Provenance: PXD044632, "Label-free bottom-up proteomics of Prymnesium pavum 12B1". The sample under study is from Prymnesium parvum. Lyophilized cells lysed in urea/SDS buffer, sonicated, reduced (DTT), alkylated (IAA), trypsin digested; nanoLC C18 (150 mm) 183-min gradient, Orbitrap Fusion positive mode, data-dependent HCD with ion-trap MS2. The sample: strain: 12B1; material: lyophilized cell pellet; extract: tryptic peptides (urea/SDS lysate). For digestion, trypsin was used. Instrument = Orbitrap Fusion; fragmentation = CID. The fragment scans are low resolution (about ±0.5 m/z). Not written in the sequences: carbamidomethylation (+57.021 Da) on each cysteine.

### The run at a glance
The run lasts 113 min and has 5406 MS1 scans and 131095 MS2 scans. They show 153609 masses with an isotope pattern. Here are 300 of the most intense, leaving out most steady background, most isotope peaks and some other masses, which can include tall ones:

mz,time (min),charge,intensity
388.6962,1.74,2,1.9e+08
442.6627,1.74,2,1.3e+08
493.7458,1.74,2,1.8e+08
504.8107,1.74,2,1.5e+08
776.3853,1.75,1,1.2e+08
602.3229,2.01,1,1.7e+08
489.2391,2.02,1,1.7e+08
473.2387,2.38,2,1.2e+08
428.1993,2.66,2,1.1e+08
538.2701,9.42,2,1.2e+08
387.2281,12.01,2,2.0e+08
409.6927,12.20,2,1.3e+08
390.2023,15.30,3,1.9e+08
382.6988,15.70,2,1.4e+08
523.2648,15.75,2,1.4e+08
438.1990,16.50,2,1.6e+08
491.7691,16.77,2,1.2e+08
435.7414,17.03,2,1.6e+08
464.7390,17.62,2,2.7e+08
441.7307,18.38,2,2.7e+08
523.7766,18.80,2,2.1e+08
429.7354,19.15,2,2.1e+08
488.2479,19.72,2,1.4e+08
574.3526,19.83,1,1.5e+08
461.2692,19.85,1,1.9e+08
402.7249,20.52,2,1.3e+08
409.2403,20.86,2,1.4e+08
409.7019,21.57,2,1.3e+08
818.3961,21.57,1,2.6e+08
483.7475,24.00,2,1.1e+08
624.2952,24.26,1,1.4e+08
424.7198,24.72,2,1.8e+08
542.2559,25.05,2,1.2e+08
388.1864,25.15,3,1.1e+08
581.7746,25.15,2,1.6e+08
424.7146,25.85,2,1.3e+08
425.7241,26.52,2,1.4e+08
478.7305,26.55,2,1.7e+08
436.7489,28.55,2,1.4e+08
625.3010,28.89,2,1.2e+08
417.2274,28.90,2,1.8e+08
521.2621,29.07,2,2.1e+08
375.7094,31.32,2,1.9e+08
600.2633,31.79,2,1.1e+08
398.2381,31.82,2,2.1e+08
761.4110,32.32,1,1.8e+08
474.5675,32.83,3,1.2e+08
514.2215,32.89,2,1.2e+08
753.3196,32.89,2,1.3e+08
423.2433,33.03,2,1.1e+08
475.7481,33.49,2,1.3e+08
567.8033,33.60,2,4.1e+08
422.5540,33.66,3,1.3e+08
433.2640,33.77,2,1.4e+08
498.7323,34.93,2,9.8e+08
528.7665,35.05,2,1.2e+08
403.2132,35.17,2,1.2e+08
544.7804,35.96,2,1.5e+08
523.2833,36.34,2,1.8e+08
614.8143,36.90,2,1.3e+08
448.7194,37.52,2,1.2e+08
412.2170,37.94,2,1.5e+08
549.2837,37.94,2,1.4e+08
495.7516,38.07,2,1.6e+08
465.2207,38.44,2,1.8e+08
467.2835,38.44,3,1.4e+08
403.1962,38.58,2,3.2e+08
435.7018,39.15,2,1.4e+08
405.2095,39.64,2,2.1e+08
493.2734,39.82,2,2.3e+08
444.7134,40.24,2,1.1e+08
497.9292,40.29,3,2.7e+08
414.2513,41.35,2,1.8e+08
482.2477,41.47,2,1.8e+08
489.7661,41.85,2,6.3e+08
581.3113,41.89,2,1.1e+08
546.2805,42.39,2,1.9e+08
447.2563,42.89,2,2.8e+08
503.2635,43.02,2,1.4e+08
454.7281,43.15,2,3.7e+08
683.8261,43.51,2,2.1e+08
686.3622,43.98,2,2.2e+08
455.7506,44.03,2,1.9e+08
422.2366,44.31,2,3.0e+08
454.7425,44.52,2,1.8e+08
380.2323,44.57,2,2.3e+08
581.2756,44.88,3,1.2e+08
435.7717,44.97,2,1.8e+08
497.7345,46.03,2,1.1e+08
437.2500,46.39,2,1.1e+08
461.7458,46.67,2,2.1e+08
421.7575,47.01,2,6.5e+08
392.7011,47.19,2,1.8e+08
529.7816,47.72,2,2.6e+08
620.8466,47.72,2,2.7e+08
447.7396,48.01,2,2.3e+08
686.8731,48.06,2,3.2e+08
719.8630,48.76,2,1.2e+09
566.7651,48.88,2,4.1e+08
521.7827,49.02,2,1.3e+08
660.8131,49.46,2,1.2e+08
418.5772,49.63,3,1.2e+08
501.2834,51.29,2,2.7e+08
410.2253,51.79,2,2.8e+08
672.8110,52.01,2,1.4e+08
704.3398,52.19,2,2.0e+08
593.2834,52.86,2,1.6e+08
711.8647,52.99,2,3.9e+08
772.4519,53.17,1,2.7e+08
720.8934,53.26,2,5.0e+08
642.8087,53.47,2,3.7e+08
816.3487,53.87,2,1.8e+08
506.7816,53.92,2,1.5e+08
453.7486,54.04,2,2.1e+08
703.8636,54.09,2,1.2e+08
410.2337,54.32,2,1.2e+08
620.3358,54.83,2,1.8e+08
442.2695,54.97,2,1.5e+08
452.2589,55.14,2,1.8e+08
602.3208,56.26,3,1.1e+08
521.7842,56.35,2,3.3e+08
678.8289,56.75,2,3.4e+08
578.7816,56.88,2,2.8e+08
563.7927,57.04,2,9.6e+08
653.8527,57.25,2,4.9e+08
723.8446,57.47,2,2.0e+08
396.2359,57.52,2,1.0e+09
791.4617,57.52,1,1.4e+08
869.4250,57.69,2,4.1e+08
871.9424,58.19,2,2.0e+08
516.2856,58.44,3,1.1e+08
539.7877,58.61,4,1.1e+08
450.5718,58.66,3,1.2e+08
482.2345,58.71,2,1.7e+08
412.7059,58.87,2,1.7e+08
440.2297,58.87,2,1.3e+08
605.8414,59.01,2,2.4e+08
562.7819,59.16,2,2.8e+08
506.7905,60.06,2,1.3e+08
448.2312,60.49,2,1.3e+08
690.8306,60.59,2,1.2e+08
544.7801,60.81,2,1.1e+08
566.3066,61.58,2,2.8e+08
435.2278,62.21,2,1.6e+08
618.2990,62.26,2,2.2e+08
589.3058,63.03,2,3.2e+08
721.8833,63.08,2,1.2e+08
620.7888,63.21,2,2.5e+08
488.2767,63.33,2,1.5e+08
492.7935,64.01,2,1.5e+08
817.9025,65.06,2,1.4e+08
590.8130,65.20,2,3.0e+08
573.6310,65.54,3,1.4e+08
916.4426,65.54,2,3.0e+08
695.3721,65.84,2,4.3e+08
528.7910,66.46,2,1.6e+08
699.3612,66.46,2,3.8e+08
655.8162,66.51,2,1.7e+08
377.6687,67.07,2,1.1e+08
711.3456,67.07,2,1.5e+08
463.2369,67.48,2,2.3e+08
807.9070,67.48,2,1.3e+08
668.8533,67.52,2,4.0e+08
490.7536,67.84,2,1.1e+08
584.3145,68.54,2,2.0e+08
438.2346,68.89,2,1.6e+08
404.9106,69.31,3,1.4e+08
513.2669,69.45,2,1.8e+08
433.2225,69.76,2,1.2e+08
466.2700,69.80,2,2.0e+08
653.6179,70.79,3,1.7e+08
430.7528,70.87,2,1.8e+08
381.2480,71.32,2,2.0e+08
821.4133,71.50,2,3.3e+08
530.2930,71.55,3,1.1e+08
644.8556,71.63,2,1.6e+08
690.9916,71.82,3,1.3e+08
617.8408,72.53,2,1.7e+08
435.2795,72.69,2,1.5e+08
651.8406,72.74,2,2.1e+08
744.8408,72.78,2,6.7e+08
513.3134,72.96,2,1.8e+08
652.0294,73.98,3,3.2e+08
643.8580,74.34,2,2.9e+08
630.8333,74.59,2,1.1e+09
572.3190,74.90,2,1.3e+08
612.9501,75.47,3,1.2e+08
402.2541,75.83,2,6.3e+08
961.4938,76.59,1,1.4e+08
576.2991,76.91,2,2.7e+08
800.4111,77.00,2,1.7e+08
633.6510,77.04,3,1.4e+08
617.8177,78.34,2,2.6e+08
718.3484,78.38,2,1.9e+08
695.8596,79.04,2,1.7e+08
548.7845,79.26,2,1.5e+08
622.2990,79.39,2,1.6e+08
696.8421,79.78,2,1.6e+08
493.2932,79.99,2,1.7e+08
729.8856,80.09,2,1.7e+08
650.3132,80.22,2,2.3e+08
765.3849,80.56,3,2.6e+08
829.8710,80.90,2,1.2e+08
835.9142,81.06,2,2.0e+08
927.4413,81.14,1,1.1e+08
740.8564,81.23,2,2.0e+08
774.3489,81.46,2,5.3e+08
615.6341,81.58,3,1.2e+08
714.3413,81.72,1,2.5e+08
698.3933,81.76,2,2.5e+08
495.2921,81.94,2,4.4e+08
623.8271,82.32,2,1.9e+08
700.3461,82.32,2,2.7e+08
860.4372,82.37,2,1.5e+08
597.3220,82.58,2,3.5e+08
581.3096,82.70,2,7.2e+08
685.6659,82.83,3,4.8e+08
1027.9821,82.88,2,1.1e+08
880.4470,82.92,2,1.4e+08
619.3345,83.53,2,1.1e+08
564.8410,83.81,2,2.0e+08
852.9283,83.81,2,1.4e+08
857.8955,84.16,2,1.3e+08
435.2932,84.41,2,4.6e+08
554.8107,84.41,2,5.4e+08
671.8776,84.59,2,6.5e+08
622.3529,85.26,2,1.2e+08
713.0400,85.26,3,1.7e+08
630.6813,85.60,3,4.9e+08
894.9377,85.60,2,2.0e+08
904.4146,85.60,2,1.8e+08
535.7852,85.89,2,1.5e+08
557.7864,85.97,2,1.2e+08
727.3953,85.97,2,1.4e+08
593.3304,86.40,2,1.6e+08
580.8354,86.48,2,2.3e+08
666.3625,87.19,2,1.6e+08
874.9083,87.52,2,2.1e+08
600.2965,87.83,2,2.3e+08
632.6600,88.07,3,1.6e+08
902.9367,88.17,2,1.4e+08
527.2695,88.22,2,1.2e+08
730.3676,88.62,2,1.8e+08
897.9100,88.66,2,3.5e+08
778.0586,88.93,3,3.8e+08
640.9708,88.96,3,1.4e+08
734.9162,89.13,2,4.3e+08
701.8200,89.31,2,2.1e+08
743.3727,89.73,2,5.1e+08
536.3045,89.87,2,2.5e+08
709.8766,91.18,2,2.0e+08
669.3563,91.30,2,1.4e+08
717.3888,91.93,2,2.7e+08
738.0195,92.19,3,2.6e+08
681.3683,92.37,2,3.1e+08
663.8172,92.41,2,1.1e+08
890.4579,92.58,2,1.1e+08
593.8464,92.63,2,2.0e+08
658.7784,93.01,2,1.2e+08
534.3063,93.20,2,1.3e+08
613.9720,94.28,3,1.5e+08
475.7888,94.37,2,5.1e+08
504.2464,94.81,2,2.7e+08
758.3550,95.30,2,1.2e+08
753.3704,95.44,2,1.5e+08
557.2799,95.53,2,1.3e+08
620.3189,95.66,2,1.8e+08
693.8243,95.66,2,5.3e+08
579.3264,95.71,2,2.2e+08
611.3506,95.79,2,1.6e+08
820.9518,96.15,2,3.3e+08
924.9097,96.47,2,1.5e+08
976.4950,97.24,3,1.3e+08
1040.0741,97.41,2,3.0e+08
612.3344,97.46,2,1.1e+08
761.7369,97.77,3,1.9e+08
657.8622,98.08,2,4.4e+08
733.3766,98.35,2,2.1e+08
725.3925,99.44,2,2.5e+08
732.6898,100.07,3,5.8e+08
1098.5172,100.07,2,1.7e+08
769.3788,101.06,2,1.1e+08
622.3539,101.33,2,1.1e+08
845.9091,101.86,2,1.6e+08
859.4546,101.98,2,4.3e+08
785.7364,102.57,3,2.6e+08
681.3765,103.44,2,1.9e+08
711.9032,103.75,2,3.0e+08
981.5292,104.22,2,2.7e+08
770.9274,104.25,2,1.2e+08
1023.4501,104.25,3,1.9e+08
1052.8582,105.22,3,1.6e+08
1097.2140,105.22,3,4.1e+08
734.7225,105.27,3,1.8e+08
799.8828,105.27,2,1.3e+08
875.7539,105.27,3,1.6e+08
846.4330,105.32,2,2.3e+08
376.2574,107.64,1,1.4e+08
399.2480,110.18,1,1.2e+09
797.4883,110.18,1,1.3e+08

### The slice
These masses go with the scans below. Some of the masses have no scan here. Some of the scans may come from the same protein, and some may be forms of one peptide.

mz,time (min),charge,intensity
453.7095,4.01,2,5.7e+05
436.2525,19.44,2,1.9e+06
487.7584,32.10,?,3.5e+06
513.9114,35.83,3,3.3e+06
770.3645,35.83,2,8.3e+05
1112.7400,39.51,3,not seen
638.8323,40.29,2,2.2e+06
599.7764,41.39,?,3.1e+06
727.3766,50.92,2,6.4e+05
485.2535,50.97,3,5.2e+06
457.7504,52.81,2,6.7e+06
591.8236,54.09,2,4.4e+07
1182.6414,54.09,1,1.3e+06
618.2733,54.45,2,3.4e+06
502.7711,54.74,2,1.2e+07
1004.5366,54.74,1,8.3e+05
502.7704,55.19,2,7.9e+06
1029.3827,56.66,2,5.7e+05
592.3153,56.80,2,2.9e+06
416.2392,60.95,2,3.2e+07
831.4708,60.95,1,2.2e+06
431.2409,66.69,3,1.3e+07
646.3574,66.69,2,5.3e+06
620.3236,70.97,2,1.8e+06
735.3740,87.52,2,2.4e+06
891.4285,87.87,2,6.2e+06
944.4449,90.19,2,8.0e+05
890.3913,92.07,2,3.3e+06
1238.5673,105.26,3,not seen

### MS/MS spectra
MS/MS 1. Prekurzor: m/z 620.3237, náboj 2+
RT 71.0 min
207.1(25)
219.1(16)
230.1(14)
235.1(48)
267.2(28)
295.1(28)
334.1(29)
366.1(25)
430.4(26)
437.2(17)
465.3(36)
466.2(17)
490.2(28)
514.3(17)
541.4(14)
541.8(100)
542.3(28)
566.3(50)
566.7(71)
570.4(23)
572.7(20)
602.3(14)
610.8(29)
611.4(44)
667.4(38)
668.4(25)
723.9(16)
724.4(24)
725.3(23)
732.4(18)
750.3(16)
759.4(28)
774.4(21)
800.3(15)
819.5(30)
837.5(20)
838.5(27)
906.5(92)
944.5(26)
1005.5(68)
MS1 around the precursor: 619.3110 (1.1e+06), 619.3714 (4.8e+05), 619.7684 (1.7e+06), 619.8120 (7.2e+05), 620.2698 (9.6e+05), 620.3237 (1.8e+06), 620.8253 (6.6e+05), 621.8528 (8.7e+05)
Matched peaks:
207.1 → a2
235.1 → b2
334.1 → b3
490.2 → y4 or b5-18
602.3 → y5-17
611.4 → precursor-18^2
732.4 → y6
750.3 → b7
819.5 → y7
906.5 → y8
1005.5 → y9
Leading candidate: AYVSSLETLEK
Confidence: 0.99
From: Uncharacterized protein (AB1Y20_018941, A0AB34JT83)

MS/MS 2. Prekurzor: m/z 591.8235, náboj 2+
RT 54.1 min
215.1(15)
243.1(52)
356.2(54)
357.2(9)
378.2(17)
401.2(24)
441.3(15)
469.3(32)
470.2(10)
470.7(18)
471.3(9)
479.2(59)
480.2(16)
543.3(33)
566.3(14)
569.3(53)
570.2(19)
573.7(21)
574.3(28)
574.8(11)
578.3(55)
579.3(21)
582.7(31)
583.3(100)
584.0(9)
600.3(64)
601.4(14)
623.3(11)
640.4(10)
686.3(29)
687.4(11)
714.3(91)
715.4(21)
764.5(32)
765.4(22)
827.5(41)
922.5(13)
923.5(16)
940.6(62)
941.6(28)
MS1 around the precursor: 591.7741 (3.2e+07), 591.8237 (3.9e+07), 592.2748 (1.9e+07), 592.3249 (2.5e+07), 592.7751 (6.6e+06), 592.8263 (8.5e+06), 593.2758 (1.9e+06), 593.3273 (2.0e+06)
Matched peaks:
215.1 → a2
243.1 → b2
356.2 → b3
357.2 → b3 iso1
441.3 → a4
469.3 → b4
470.2 → b4 iso1
470.7 → y9^2
543.3 → y5
566.3 → b5-17
582.7 → precursor-18^2
600.3 → y6
601.4 → y6 iso1
623.3 → b6-17
640.4 → b6
714.3 → y7
715.4 → y7 iso1
827.5 → y8
922.5 → y9-18
923.5 → y9-17
940.6 → y9
941.6 → y9 iso1
Leading candidate: IELLNGPNNAK
Confidence: 0.99
From: Beta-mannosidase (AB1Y20_002915, A0AB34JBR4)

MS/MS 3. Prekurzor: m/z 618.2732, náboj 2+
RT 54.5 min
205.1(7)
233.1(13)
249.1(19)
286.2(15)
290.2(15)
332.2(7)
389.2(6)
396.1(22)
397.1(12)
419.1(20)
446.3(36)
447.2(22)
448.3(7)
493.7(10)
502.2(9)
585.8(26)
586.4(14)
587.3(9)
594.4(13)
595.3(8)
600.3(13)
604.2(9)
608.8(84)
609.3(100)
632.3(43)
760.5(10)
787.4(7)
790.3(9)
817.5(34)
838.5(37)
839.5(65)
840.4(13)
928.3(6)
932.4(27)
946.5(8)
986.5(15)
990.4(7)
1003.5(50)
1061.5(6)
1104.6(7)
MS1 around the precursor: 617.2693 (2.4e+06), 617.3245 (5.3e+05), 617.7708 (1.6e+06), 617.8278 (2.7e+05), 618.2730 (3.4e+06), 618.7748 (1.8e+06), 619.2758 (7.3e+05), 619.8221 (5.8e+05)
Matched peaks:
205.1 → a2
233.1 → b2
286.2 → b3-18
290.2 → y2
389.2 → y3
419.1 → b4
446.3 → y4
502.2 → y9^2
604.2 → b6
609.3 → precursor-18^2
632.3 → y5
760.5 → y6
790.3 → b7
817.5 → y7
928.3 → b9-18
932.4 → y8
946.5 → b9
986.5 → y9-17
1003.5 → y9
1061.5 → b10
1104.6 → y10
Leading candidate: MTADGQWGVDR
Confidence: 0.99
From: Uncharacterized protein (AB1Y20_020175, A0AB34JST7)

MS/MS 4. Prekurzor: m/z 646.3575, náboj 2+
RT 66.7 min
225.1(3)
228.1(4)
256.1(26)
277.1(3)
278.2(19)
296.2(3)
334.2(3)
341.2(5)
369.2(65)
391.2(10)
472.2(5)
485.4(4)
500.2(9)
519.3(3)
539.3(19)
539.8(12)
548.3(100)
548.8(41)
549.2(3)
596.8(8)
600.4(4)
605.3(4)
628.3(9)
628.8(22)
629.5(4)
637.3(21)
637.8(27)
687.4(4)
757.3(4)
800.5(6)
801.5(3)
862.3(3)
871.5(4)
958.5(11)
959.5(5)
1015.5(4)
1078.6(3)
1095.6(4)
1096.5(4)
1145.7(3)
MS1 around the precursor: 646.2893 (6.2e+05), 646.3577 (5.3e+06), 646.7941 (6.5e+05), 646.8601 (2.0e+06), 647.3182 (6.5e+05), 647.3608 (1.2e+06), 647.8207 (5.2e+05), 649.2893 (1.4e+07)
Matched peaks:
334.2 → b3
485.4 → y4-18
539.3 → y10-18^2
548.3 → y10^2
596.8 → y11^2
600.4 → y5
605.3 → b6
637.3 → precursor-18^2
687.4 → y6
800.5 → y7
801.5 → y7 iso1
871.5 → y8
958.5 → y9
959.5 → y9 iso1
1015.5 → b10-17
1078.6 → y10-17
1095.6 → y10
1145.7 → b11
Leading candidate: VPHSALSPWGIK
Confidence: 0.99
From: Beta-mannosidase (AB1Y20_002915, A0AB34JBR4)

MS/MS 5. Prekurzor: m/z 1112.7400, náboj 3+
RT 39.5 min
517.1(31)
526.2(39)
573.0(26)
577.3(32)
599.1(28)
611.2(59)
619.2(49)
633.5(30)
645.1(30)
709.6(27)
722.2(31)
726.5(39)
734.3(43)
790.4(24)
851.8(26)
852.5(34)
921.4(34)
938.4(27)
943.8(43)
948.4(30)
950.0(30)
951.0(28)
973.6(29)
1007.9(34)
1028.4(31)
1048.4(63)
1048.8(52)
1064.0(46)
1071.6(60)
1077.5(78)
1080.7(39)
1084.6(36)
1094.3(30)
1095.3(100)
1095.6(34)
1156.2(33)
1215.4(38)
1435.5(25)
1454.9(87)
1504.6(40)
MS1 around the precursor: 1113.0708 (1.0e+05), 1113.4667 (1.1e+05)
Matched peaks:
851.8 → y13^2
973.6 → y15^2
1435.5 → b25^2
1454.9 → y23^2
1504.6 → y24^2
Leading candidate: VASAVDDEDEDEDEDEDEDEDEEDERHR
Confidence: 0.60
From: PSI domain-containing protein (AB1Y20_022861, A0AB34JCD5), if the peptide is right

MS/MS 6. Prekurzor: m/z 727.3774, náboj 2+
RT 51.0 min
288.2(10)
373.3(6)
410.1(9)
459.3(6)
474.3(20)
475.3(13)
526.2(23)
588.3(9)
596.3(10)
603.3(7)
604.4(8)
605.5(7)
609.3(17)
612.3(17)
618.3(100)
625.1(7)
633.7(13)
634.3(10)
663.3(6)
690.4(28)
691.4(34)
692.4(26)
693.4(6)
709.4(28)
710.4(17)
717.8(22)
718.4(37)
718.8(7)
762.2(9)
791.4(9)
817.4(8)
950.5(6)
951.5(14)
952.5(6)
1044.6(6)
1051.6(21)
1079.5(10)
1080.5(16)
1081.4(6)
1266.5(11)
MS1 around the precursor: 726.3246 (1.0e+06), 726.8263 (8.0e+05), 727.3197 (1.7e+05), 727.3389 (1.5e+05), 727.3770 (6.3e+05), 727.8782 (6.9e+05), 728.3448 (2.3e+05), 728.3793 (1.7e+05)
Matched peaks:
288.2 → a3
459.3 → y5
526.2 → y11^2
596.3 → y6
609.3 → y13-18^2
618.3 → y13^2
709.4 → y7
710.4 → y7 iso1
718.4 → precursor-18^2
1051.6 → y11
Leading candidate: FAPSPTGSLHVGGAR
Confidence: 0.90
From: glutamate--tRNA ligase (AB1Y20_009695, A0AB34K5V5)

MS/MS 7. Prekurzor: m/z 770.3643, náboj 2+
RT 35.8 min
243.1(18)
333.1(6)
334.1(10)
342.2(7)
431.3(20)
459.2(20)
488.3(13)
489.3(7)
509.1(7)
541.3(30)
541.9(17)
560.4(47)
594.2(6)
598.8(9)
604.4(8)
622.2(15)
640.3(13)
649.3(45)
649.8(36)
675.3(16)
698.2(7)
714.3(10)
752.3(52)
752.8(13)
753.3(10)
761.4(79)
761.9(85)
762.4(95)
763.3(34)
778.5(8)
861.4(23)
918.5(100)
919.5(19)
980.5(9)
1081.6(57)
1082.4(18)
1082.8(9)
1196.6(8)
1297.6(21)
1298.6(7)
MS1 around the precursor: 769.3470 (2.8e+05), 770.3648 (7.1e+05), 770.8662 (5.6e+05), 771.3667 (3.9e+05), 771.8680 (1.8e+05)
Matched peaks:
243.1 → b2
431.3 → y3
459.2 → b4
541.3 → y9^2
560.4 → y4
594.2 → a5
598.8 → y10^2
604.4 → b5-18
622.2 → b5
640.3 → y11-18^2
649.3 → y11^2
675.3 → y5
761.4 → precursor-18^2
762.4 → y6
763.3 → y6 iso1
778.5 → b7
861.4 → y7
918.5 → y8
919.5 → y8 iso1
980.5 → b9
1081.6 → y9
1082.4 → y9 iso1
1196.6 → y10
1297.6 → y11
1298.6 → y11 iso1
Leading candidate: LETDYGVSDEQKR
Confidence: 0.99
From: SAM domain-containing protein (AB1Y20_010436, A0AB34IPP8)

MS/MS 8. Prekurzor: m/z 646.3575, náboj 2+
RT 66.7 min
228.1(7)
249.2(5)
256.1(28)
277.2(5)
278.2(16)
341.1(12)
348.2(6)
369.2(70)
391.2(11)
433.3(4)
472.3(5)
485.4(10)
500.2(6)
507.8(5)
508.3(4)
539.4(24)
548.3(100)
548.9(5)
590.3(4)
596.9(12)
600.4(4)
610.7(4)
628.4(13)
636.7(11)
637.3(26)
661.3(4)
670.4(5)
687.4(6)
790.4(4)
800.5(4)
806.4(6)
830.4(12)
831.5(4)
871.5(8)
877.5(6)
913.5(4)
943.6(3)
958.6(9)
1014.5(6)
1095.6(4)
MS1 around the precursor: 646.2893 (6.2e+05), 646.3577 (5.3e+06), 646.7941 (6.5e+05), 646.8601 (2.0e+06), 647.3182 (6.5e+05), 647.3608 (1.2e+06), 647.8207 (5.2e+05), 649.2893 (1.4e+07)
Same precursor as scan 4 and at about the same time. Recurring here: scan 4's y5, y6, y7, y8, y9, y10, y10^2 and y11^2.
Matched peaks:
485.4 → y4-18
539.4 → y10-18^2
548.3 → y10^2
596.9 → y11^2
600.4 → y5
637.3 → precursor-18^2
670.4 → y6-17
687.4 → y6
800.5 → y7
871.5 → y8
958.6 → y9
1014.5 → b10-18
1095.6 → y10
Leading candidate: VPHSALSPWGIK
Confidence: 0.99
From: Beta-mannosidase (AB1Y20_002915, A0AB34JBR4)

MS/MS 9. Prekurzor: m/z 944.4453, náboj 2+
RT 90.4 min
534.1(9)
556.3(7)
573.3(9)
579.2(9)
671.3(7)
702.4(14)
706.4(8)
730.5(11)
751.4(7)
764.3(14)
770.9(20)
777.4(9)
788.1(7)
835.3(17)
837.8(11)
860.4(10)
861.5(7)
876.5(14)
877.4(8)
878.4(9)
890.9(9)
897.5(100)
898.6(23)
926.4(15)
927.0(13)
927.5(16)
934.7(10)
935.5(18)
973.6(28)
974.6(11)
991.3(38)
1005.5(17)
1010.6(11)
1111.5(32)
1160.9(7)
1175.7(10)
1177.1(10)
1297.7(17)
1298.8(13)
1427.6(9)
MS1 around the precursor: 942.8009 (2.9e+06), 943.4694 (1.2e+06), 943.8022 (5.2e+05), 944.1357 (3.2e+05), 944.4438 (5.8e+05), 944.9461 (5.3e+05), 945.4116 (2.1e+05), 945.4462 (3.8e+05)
Matched peaks:
556.3 → y6
573.3 → b5-18
671.3 → y7
777.4 → b6
860.4 → b7-18
878.4 → b7
897.5 → y9
898.6 → y9 iso1
935.5 → precursor-18^2
973.6 → b8-18
974.6 → b8-18 iso1
991.3 → b8
1010.6 → y10
1111.5 → y11
1297.7 → y12
1298.8 → y12 iso1
Leading candidate: TEQTMWTLPEDAGPGVR
Confidence: 0.90
From: Uncharacterized protein (AB1Y20_018941, A0AB34JT83)

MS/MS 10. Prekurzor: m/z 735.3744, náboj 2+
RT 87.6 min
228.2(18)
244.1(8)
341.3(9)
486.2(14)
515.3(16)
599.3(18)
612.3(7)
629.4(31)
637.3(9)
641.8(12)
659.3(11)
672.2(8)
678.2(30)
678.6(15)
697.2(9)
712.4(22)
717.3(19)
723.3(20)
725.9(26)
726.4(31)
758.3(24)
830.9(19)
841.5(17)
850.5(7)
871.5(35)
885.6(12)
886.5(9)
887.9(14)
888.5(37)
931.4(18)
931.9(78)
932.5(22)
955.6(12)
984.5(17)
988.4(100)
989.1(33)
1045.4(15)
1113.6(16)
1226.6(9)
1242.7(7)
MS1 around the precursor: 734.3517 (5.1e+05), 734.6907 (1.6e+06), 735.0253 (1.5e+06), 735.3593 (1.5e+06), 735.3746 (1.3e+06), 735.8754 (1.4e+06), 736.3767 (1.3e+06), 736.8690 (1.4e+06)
Matched peaks:
244.1 → b2
486.2 → b4
515.3 → y5
599.3 → b5
612.3 → y6-17
629.4 → y6
678.2 → y12^2
712.4 → b6
726.4 → precursor-18^2
758.3 → y7
841.5 → b7
871.5 → y8
955.6 → b8
984.5 → y9
1113.6 → y10
1226.6 → y11
Leading candidate: DQLEILENPVDGK
Confidence: 0.99
From: Uncharacterized protein (AB1Y20_020175, A0AB34JST7)

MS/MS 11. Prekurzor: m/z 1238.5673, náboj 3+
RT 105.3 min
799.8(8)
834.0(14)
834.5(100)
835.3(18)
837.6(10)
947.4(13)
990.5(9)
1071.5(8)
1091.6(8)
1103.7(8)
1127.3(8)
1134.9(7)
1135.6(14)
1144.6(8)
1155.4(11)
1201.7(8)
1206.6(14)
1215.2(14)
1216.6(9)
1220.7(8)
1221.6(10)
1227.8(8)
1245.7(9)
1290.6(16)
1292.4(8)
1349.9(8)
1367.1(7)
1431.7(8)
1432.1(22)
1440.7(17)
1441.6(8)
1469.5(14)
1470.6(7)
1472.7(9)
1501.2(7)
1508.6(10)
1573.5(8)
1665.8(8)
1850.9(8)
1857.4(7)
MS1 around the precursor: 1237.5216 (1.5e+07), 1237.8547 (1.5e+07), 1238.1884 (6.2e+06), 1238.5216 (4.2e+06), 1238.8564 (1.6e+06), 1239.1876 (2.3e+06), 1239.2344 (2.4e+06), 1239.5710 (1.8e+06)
Matched peaks:
834.5 → y8
835.3 → y8 iso1
947.4 → y9
1135.6 → y11
1201.7 → b11
1206.6 → y12
1245.7 → b23-18^2
1292.4 → y25^2
1349.9 → y26^2
1431.7 → b27-18^2
1440.7 → b27^2
1472.7 → y28^2
Leading candidate: NTAAHEFPFDAVSNYAEGPM[Oxidation]QTLASTIPSSTEGTR
Confidence: 0.90
From: Beta-mannosidase (AB1Y20_002915, A0AB34JBR4)

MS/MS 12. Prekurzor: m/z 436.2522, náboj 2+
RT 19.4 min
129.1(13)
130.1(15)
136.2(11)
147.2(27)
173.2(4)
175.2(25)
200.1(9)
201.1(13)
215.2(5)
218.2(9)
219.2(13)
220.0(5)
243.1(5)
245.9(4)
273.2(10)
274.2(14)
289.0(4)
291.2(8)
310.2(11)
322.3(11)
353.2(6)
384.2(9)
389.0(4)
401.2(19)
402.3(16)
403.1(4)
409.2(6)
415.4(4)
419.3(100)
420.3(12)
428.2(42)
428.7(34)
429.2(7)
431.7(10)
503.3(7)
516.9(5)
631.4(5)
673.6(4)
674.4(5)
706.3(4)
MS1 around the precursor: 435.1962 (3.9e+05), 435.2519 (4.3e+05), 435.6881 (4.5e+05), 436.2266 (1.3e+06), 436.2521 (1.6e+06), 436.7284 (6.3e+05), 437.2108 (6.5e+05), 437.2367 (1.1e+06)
Matched peaks: nothing assigned
Leading candidate: unassigned

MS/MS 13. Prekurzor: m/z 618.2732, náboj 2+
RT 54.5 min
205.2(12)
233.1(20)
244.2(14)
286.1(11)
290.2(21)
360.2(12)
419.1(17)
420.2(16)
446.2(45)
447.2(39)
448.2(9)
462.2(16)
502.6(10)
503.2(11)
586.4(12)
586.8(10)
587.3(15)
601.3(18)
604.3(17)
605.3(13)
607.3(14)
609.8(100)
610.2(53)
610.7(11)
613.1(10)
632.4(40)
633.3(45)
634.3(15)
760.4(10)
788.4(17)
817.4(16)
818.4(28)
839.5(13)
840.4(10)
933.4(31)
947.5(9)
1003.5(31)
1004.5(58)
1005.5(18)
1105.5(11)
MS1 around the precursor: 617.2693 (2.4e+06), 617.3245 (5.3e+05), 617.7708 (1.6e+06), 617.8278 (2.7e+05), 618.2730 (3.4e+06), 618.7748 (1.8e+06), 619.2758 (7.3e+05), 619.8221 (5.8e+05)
The same precursor as scan 3 and at about the same time. The peaks in common include scan 3's b4, b6, y2, y4, y5, y6, y7 and y9.
Matched peaks:
205.2 → a2
233.1 → b2
286.1 → b3-18
290.2 → y2
419.1 → b4
446.2 → y4
587.3 → b6-17
604.3 → b6
609.8 → precursor-18^2
610.2 → precursor-17^2
632.4 → y5
760.4 → y6
817.4 → y7
1003.5 → y9
Leading candidate: MTADGQWGVDR
Confidence: 0.99
From: Uncharacterized protein (AB1Y20_020175, A0AB34JST7)

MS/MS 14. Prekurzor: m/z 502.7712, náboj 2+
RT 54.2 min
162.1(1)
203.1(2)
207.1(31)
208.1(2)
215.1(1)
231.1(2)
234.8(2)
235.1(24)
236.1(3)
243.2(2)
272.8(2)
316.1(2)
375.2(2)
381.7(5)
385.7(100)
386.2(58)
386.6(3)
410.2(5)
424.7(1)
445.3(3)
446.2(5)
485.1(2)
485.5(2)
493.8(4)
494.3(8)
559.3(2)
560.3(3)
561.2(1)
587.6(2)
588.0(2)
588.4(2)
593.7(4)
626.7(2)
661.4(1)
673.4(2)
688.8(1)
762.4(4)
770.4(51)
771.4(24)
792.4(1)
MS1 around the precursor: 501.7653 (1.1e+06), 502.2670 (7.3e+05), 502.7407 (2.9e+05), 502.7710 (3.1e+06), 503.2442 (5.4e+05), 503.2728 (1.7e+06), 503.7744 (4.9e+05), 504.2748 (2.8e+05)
Matched peaks:
207.1 → a2
235.1 → b2
385.7 → y7^2
445.3 → b4
446.2 → y4
493.8 → precursor-18^2
559.3 → b5
560.3 → y5
561.2 → y5 iso1
673.4 → y6
770.4 → y7
771.4 → y7 iso1
Leading candidate: SFPLNPTTK
Confidence: 0.99
From: Beta-mannosidase (AB1Y20_002915, A0AB34JBR4)

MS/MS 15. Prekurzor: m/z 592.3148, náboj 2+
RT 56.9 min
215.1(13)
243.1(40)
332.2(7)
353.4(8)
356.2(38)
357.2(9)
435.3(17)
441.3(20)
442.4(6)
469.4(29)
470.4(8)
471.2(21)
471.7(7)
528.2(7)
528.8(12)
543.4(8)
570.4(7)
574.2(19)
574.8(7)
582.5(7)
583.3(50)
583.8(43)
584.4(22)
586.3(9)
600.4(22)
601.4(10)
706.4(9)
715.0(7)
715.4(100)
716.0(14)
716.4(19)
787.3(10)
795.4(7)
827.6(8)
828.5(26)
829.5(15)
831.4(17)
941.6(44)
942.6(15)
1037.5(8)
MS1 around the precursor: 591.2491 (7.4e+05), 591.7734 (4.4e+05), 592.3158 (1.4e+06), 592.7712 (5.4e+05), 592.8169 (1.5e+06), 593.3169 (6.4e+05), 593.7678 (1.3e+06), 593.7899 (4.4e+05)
Compared with scan 2, the neutral mass is about 0.98 Da heavier. Recurring here: scan 2's b2, b3, b4, y5 and y6.
Matched peaks:
215.1 → a2
243.1 → b2
332.2 → y3
356.2 → b3
357.2 → b3 iso1
441.3 → a4
469.4 → b4
470.4 → b4 iso1
471.2 → y9^2
543.4 → y5
583.3 → precursor-18^2
600.4 → y6
601.4 → y6 iso1
715.4 → y7
828.5 → y8
829.5 → y8 iso1
941.6 → y9
942.6 → y9 iso1
1037.5 → b10
Leading candidate: IELLN[Deamidated]GPNNAK
Confidence: 0.98
From: Beta-mannosidase (AB1Y20_002915, A0AB34JBR4)

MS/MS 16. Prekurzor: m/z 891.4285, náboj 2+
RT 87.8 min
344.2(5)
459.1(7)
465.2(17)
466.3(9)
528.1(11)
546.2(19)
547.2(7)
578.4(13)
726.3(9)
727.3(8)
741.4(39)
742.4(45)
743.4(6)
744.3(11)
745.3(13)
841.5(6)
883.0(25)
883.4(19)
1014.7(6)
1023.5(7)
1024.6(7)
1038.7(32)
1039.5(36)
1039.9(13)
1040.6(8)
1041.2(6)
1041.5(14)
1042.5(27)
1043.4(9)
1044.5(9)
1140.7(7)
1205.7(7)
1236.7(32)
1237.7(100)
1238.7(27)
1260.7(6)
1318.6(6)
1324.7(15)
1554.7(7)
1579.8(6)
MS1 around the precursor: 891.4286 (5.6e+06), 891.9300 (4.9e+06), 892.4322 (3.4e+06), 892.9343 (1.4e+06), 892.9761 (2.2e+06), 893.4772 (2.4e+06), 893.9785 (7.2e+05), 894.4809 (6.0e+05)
Matched peaks:
344.2 → b3
459.1 → b4
465.2 → y4
546.2 → b5
547.2 → b5 iso1
578.4 → y5
726.3 → b7-18
741.4 → y6
744.3 → b7
841.5 → b8
883.4 → precursor-17^2
1023.5 → b10-18
1038.7 → y9
1041.5 → b10
1236.7 → y11
Leading candidate: VEDDSPTPTVYINFGK
Confidence: 0.99
From: Galectin (AB1Y20_009356, A0AB34K1D5)

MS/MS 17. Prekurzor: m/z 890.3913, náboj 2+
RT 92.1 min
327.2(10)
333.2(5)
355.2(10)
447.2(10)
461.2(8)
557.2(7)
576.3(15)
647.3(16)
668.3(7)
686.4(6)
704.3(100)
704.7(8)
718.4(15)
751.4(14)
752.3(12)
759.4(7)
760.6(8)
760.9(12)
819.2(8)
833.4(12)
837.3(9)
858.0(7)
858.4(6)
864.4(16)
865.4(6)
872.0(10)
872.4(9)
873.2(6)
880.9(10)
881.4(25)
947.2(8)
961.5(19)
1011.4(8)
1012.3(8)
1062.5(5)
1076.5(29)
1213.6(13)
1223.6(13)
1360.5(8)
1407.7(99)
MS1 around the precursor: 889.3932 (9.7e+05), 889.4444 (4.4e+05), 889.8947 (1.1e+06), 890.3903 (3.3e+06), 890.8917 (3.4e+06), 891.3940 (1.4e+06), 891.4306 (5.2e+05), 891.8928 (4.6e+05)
Matched peaks:
333.2 → y2
355.2 → b4-18
461.2 → y3
557.2 → b6
576.3 → y4
647.3 → y5
686.4 → b7-18
704.3 → b7
718.4 → y6
760.9 → y14^2
833.4 → y7
858.4 → b9-18
881.4 → precursor-18^2
961.5 → y9
1062.5 → b11
1076.5 → y10
1223.6 → y11
1407.7 → y13
Leading candidate: DGSLPSFDGADAADQWK
Confidence: 0.99
From: glutamate--tRNA ligase (AB1Y20_009695, A0AB34K5V5)

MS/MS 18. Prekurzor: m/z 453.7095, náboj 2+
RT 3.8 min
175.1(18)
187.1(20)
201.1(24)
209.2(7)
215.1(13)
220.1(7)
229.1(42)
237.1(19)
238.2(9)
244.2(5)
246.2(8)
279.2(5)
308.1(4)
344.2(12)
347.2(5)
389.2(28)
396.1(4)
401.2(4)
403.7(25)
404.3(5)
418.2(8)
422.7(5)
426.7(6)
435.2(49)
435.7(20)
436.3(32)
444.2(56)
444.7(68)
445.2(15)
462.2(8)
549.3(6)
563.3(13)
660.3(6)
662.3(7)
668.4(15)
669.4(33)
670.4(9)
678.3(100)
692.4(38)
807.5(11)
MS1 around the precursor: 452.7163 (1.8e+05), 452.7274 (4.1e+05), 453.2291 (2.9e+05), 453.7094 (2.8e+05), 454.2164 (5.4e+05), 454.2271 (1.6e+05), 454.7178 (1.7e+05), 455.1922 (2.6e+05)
Matched peaks:
175.1 → y1
201.1 → a2
229.1 → b2
246.2 → y2
344.2 → b3
347.2 → y3
404.3 → y7^2
444.7 → precursor-18^2
462.2 → y4
563.3 → y5
660.3 → y6-18
678.3 → y6
807.5 → y7
Leading candidate: VEDTDTAR
Confidence: 0.99
From: glutamate--tRNA ligase (AB1Y20_009695, A0AB34K5V5)

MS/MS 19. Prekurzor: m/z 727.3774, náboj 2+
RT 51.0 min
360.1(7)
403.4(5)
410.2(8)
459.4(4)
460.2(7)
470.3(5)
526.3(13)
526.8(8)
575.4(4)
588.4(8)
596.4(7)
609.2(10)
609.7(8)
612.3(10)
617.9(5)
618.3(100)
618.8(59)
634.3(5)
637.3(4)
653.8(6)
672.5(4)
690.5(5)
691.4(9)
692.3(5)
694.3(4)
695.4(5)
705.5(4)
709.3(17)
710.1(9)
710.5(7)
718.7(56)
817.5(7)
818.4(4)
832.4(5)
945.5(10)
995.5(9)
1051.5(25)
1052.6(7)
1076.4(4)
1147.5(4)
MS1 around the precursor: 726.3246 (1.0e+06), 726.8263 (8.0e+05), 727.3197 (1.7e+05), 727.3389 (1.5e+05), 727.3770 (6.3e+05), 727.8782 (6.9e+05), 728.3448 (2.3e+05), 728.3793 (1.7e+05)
Same precursor as scan 6 and at about the same time. Shared peaks include that scan's y6, y7, y11, y11^2 and y13^2.
Matched peaks:
360.1 → y4
526.3 → y11^2
596.4 → y6
609.2 → y13-18^2
618.3 → y13^2
653.8 → y14^2
691.4 → y7-18
709.3 → y7
718.7 → precursor-18^2
995.5 → b10
1051.5 → y11
1052.6 → y11 iso1
1076.4 → b11-18
Leading candidate: FAPSPTGSLHVGGAR
Confidence: 0.99
From: glutamate--tRNA ligase (AB1Y20_009695, A0AB34K5V5)

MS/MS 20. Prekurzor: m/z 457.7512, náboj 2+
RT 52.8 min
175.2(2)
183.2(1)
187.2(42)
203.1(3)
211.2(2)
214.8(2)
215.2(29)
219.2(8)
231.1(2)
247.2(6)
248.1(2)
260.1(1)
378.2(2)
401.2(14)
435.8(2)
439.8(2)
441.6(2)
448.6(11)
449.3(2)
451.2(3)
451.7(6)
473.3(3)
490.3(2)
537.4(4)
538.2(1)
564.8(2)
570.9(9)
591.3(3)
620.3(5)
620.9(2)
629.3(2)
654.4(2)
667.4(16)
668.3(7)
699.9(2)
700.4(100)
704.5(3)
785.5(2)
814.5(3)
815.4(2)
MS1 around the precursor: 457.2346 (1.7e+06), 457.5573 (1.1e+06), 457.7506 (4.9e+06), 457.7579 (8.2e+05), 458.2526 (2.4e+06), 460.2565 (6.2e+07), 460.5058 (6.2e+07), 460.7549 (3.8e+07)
Matched peaks:
187.2 → a2
215.2 → b2
378.2 → b3
448.6 → precursor-18^2
537.4 → y4
538.2 → y4 iso1
700.4 → y5
Leading candidate: TIYYNLK
Confidence: 0.75
From: SAM domain-containing protein (AB1Y20_010436, A0AB34IPP8), if the peptide is right

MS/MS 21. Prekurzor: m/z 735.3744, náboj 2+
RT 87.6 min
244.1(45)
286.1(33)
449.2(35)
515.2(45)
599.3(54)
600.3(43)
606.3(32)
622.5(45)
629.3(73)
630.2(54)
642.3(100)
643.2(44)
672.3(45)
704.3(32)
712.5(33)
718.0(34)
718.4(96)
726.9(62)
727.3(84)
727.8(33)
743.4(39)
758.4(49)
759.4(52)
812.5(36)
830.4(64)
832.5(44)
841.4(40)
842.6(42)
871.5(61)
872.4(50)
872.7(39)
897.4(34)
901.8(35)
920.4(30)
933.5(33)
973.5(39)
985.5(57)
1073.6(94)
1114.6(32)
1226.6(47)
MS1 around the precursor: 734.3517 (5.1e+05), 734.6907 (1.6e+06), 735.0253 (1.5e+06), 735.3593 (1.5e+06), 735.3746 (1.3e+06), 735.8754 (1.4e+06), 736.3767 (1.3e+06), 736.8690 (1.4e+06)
Same precursor as scan 10 and at about the same time. Shared peaks include that scan's b5, b6, b7, y5, y6, y7, y8 and y11.
Matched peaks:
244.1 → b2
515.2 → y5
599.3 → b5
629.3 → y6
712.5 → b6
758.4 → y7
841.4 → b7
871.5 → y8
1226.6 → y11
Leading candidate: DQLEILENPVDGK
Confidence: 0.90
From: Uncharacterized protein (AB1Y20_020175, A0AB34JST7)

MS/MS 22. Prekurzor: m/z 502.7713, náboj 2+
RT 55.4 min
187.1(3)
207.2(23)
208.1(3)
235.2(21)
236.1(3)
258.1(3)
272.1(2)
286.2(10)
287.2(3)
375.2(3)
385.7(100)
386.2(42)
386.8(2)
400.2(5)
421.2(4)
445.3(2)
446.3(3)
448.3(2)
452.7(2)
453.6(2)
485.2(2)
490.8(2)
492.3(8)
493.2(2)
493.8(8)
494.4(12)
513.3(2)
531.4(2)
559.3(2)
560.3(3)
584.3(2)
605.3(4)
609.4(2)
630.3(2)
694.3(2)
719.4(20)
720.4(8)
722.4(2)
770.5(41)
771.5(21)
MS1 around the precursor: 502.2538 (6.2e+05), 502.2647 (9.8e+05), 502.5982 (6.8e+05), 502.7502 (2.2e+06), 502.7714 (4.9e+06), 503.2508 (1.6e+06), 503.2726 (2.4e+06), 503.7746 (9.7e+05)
The same precursor as scan 14. The peaks in common include that scan's b2, b4, b5, y4, y5, y7 and y7^2.
Matched peaks:
207.2 → a2
235.2 → b2
385.7 → y7^2
445.3 → b4
446.3 → y4
493.8 → precursor-18^2
559.3 → b5
560.3 → y5
770.5 → y7
771.5 → y7 iso1
Leading candidate: SFPLNPTTK
Confidence: 0.85
From: Beta-mannosidase (AB1Y20_002915, A0AB34JBR4)

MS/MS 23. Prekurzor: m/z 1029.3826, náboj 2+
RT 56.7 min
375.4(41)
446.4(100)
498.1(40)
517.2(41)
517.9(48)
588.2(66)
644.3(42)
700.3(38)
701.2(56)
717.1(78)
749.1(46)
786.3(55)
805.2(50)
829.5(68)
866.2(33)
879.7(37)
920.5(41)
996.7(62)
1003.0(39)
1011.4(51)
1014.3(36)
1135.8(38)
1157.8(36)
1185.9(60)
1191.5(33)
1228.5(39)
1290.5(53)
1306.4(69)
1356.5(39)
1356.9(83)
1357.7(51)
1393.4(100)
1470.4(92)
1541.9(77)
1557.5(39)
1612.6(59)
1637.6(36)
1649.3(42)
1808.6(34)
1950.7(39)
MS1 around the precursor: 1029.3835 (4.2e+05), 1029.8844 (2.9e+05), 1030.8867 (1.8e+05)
Matched peaks:
375.4 → y3
446.4 → y4
517.2 → y5
588.2 → y6
717.1 → y7
1191.5 → y11
1306.4 → y12
1393.4 → y13
1470.4 → b13
1612.6 → b15
1637.6 → y15
Leading candidate: SFADDESDDDDEEAAAEAR
Confidence: 0.99
From: Uncharacterized protein (AB1Y20_018941, A0AB34JT83)

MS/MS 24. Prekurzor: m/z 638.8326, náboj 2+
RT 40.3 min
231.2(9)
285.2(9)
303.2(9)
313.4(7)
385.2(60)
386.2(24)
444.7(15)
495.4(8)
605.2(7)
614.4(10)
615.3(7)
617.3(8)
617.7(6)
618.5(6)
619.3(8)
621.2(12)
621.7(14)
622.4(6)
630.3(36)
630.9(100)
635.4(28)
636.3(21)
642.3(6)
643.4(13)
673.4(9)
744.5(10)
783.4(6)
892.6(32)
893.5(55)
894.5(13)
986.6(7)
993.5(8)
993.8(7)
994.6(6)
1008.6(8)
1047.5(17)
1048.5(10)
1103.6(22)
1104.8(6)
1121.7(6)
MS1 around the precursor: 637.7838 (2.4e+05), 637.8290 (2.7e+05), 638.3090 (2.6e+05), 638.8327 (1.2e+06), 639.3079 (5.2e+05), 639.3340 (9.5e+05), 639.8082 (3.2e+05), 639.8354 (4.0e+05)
Matched peaks:
385.2 → b3
495.4 → b5-18
614.4 → a6
617.3 → y5-18
630.3 → precursor-18^2
635.4 → y5
642.3 → b6
892.6 → y8
986.6 → b9-17
1103.6 → y10-17
1104.8 → y10-17 iso1
Leading candidate: RLDAGEPYTVR
Confidence: 0.60
From: glutamate--tRNA ligase (AB1Y20_009695, A0AB34K5V5), if the peptide is right

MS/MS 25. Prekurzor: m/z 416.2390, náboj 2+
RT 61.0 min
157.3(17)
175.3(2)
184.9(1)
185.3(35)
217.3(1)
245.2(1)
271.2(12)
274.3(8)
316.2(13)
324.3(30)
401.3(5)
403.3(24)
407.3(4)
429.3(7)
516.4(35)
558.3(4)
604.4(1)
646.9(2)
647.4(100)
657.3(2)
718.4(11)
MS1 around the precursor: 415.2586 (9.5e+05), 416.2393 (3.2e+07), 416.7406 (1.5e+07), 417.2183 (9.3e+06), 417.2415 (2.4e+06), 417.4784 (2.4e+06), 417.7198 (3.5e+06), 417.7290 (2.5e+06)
Matched peaks:
157.3 → a2 or y1-18
175.3 → y1
185.3 → b2
274.3 → y2
316.2 → b3
324.3 → y5^2
401.3 → a4
403.3 → y3
407.3 → precursor-18^2
429.3 → b4
516.4 → y4
558.3 → b5
647.4 → y5
657.3 → b6
718.4 → y6
Leading candidate: LAMIEVR
Confidence: 0.95
From: Beta-mannosidase (AB1Y20_002915, A0AB34JBR4)

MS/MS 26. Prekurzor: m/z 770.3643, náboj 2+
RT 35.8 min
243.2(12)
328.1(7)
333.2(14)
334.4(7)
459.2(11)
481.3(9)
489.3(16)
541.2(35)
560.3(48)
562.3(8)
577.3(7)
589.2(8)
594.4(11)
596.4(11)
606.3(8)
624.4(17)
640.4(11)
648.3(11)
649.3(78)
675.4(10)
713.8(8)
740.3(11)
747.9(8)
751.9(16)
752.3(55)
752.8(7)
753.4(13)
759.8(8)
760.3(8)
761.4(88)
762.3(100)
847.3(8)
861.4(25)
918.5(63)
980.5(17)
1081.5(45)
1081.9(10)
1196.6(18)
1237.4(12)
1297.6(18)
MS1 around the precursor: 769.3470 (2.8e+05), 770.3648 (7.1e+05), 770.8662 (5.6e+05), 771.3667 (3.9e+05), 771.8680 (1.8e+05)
Same precursor as scan 7 and at about the same time. Recurring here: that scan's y6, y7, y8, y9, y9^2, y10, y11 and y11^2.
Matched peaks:
243.2 → b2
459.2 → b4
541.2 → y9^2
560.3 → y4
640.4 → y11-18^2
649.3 → y11^2
675.4 → y5
713.8 → y12^2
760.3 → b7-18
761.4 → precursor-18^2
762.3 → y6
847.3 → b8-18
861.4 → y7
918.5 → y8
980.5 → b9
1081.5 → y9
1196.6 → y10
1237.4 → b11
1297.6 → y11
Leading candidate: LETDYGVSDEQKR
Confidence: 0.99
From: SAM domain-containing protein (AB1Y20_010436, A0AB34IPP8)

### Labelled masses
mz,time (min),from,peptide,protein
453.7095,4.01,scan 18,VEDTDTAR,glutamate--tRNA ligase (A0AB34K5V5)
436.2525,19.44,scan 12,unassigned,-
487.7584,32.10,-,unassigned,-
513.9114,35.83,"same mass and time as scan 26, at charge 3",LETDYGVSDEQKR,SAM domain-containing protein (A0AB34IPP8)
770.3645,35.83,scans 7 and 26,LETDYGVSDEQKR,SAM domain-containing protein (A0AB34IPP8)
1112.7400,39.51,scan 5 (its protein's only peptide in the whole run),VASAVDDEDEDEDEDEDEDEDEEDERHR (uncertain),"PSI domain-containing protein (A0AB34JCD5), if the peptide is right (rests on one peptide)"
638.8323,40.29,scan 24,RLDAGEPYTVR (uncertain),"glutamate--tRNA ligase (A0AB34K5V5), if the peptide is right"
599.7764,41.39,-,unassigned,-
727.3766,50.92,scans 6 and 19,FAPSPTGSLHVGGAR,glutamate--tRNA ligase (A0AB34K5V5)
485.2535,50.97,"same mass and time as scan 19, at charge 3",FAPSPTGSLHVGGAR,glutamate--tRNA ligase (A0AB34K5V5)
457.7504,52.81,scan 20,TIYYNLK (uncertain),"SAM domain-containing protein (A0AB34IPP8), if the peptide is right"
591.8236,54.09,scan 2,IELLNGPNNAK,Beta-mannosidase (A0AB34JBR4)
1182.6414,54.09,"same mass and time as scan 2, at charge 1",IELLNGPNNAK,Beta-mannosidase (A0AB34JBR4)
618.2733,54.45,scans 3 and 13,MTADGQWGVDR,Uncharacterized protein (A0AB34JST7)
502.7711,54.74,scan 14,SFPLNPTTK,Beta-mannosidase (A0AB34JBR4)
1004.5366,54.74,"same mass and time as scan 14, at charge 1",SFPLNPTTK,Beta-mannosidase (A0AB34JBR4)
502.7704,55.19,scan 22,SFPLNPTTK,Beta-mannosidase (A0AB34JBR4)
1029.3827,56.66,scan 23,SFADDESDDDDEEAAAEAR,Uncharacterized protein (A0AB34JT83)
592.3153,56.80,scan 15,IELLN[Deamidated]GPNNAK,Beta-mannosidase (A0AB34JBR4)
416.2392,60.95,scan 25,LAMIEVR,Beta-mannosidase (A0AB34JBR4)
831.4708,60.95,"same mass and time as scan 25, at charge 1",LAMIEVR,Beta-mannosidase (A0AB34JBR4)
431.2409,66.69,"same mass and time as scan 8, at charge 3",VPHSALSPWGIK,Beta-mannosidase (A0AB34JBR4)
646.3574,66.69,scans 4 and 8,VPHSALSPWGIK,Beta-mannosidase (A0AB34JBR4)
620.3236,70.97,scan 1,AYVSSLETLEK,Uncharacterized protein (A0AB34JT83)
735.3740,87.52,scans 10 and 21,DQLEILENPVDGK,Uncharacterized protein (A0AB34JST7)
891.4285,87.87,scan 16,VEDDSPTPTVYINFGK,Galectin (A0AB34K1D5)
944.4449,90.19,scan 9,TEQTMWTLPEDAGPGVR,Uncharacterized protein (A0AB34JT83)
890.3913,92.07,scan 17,DGSLPSFDGADAADQWK,glutamate--tRNA ligase (A0AB34K5V5)
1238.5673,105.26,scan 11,NTAAHEFPFDAVSNYAEGPM[Oxidation]QTLASTIPSSTEGTR,Beta-mannosidase (A0AB34JBR4)

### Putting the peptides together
- Scans 1, 9 and 23: 3 peptides of Uncharacterized protein (AB1Y20_018941, A0AB34JT83). These scans cover residues 73-89, 124-142 and 174-184 of its 634 residues.
- Scans 2, 4, 8, 11, 14, 15, 22 and 25: 5 peptides of Beta-mannosidase (AB1Y20_002915, A0AB34JBR4). These scans cover residues 53-64, 144-185, 193-201 and 218-228 of its 275 residues.
- Scans 3, 10, 13 and 21: 2 peptides of Uncharacterized protein (AB1Y20_020175, A0AB34JST7). These scans cover residues 108-118 and 186-198 of its 289 residues.
- Scans 6, 17, 18 and 19: 3 peptides of glutamate--tRNA ligase (AB1Y20_009695, A0AB34K5V5). These scans cover residues 56-70, 90-97 and 464-480 of its 556 residues. Scan 24 may belong here too.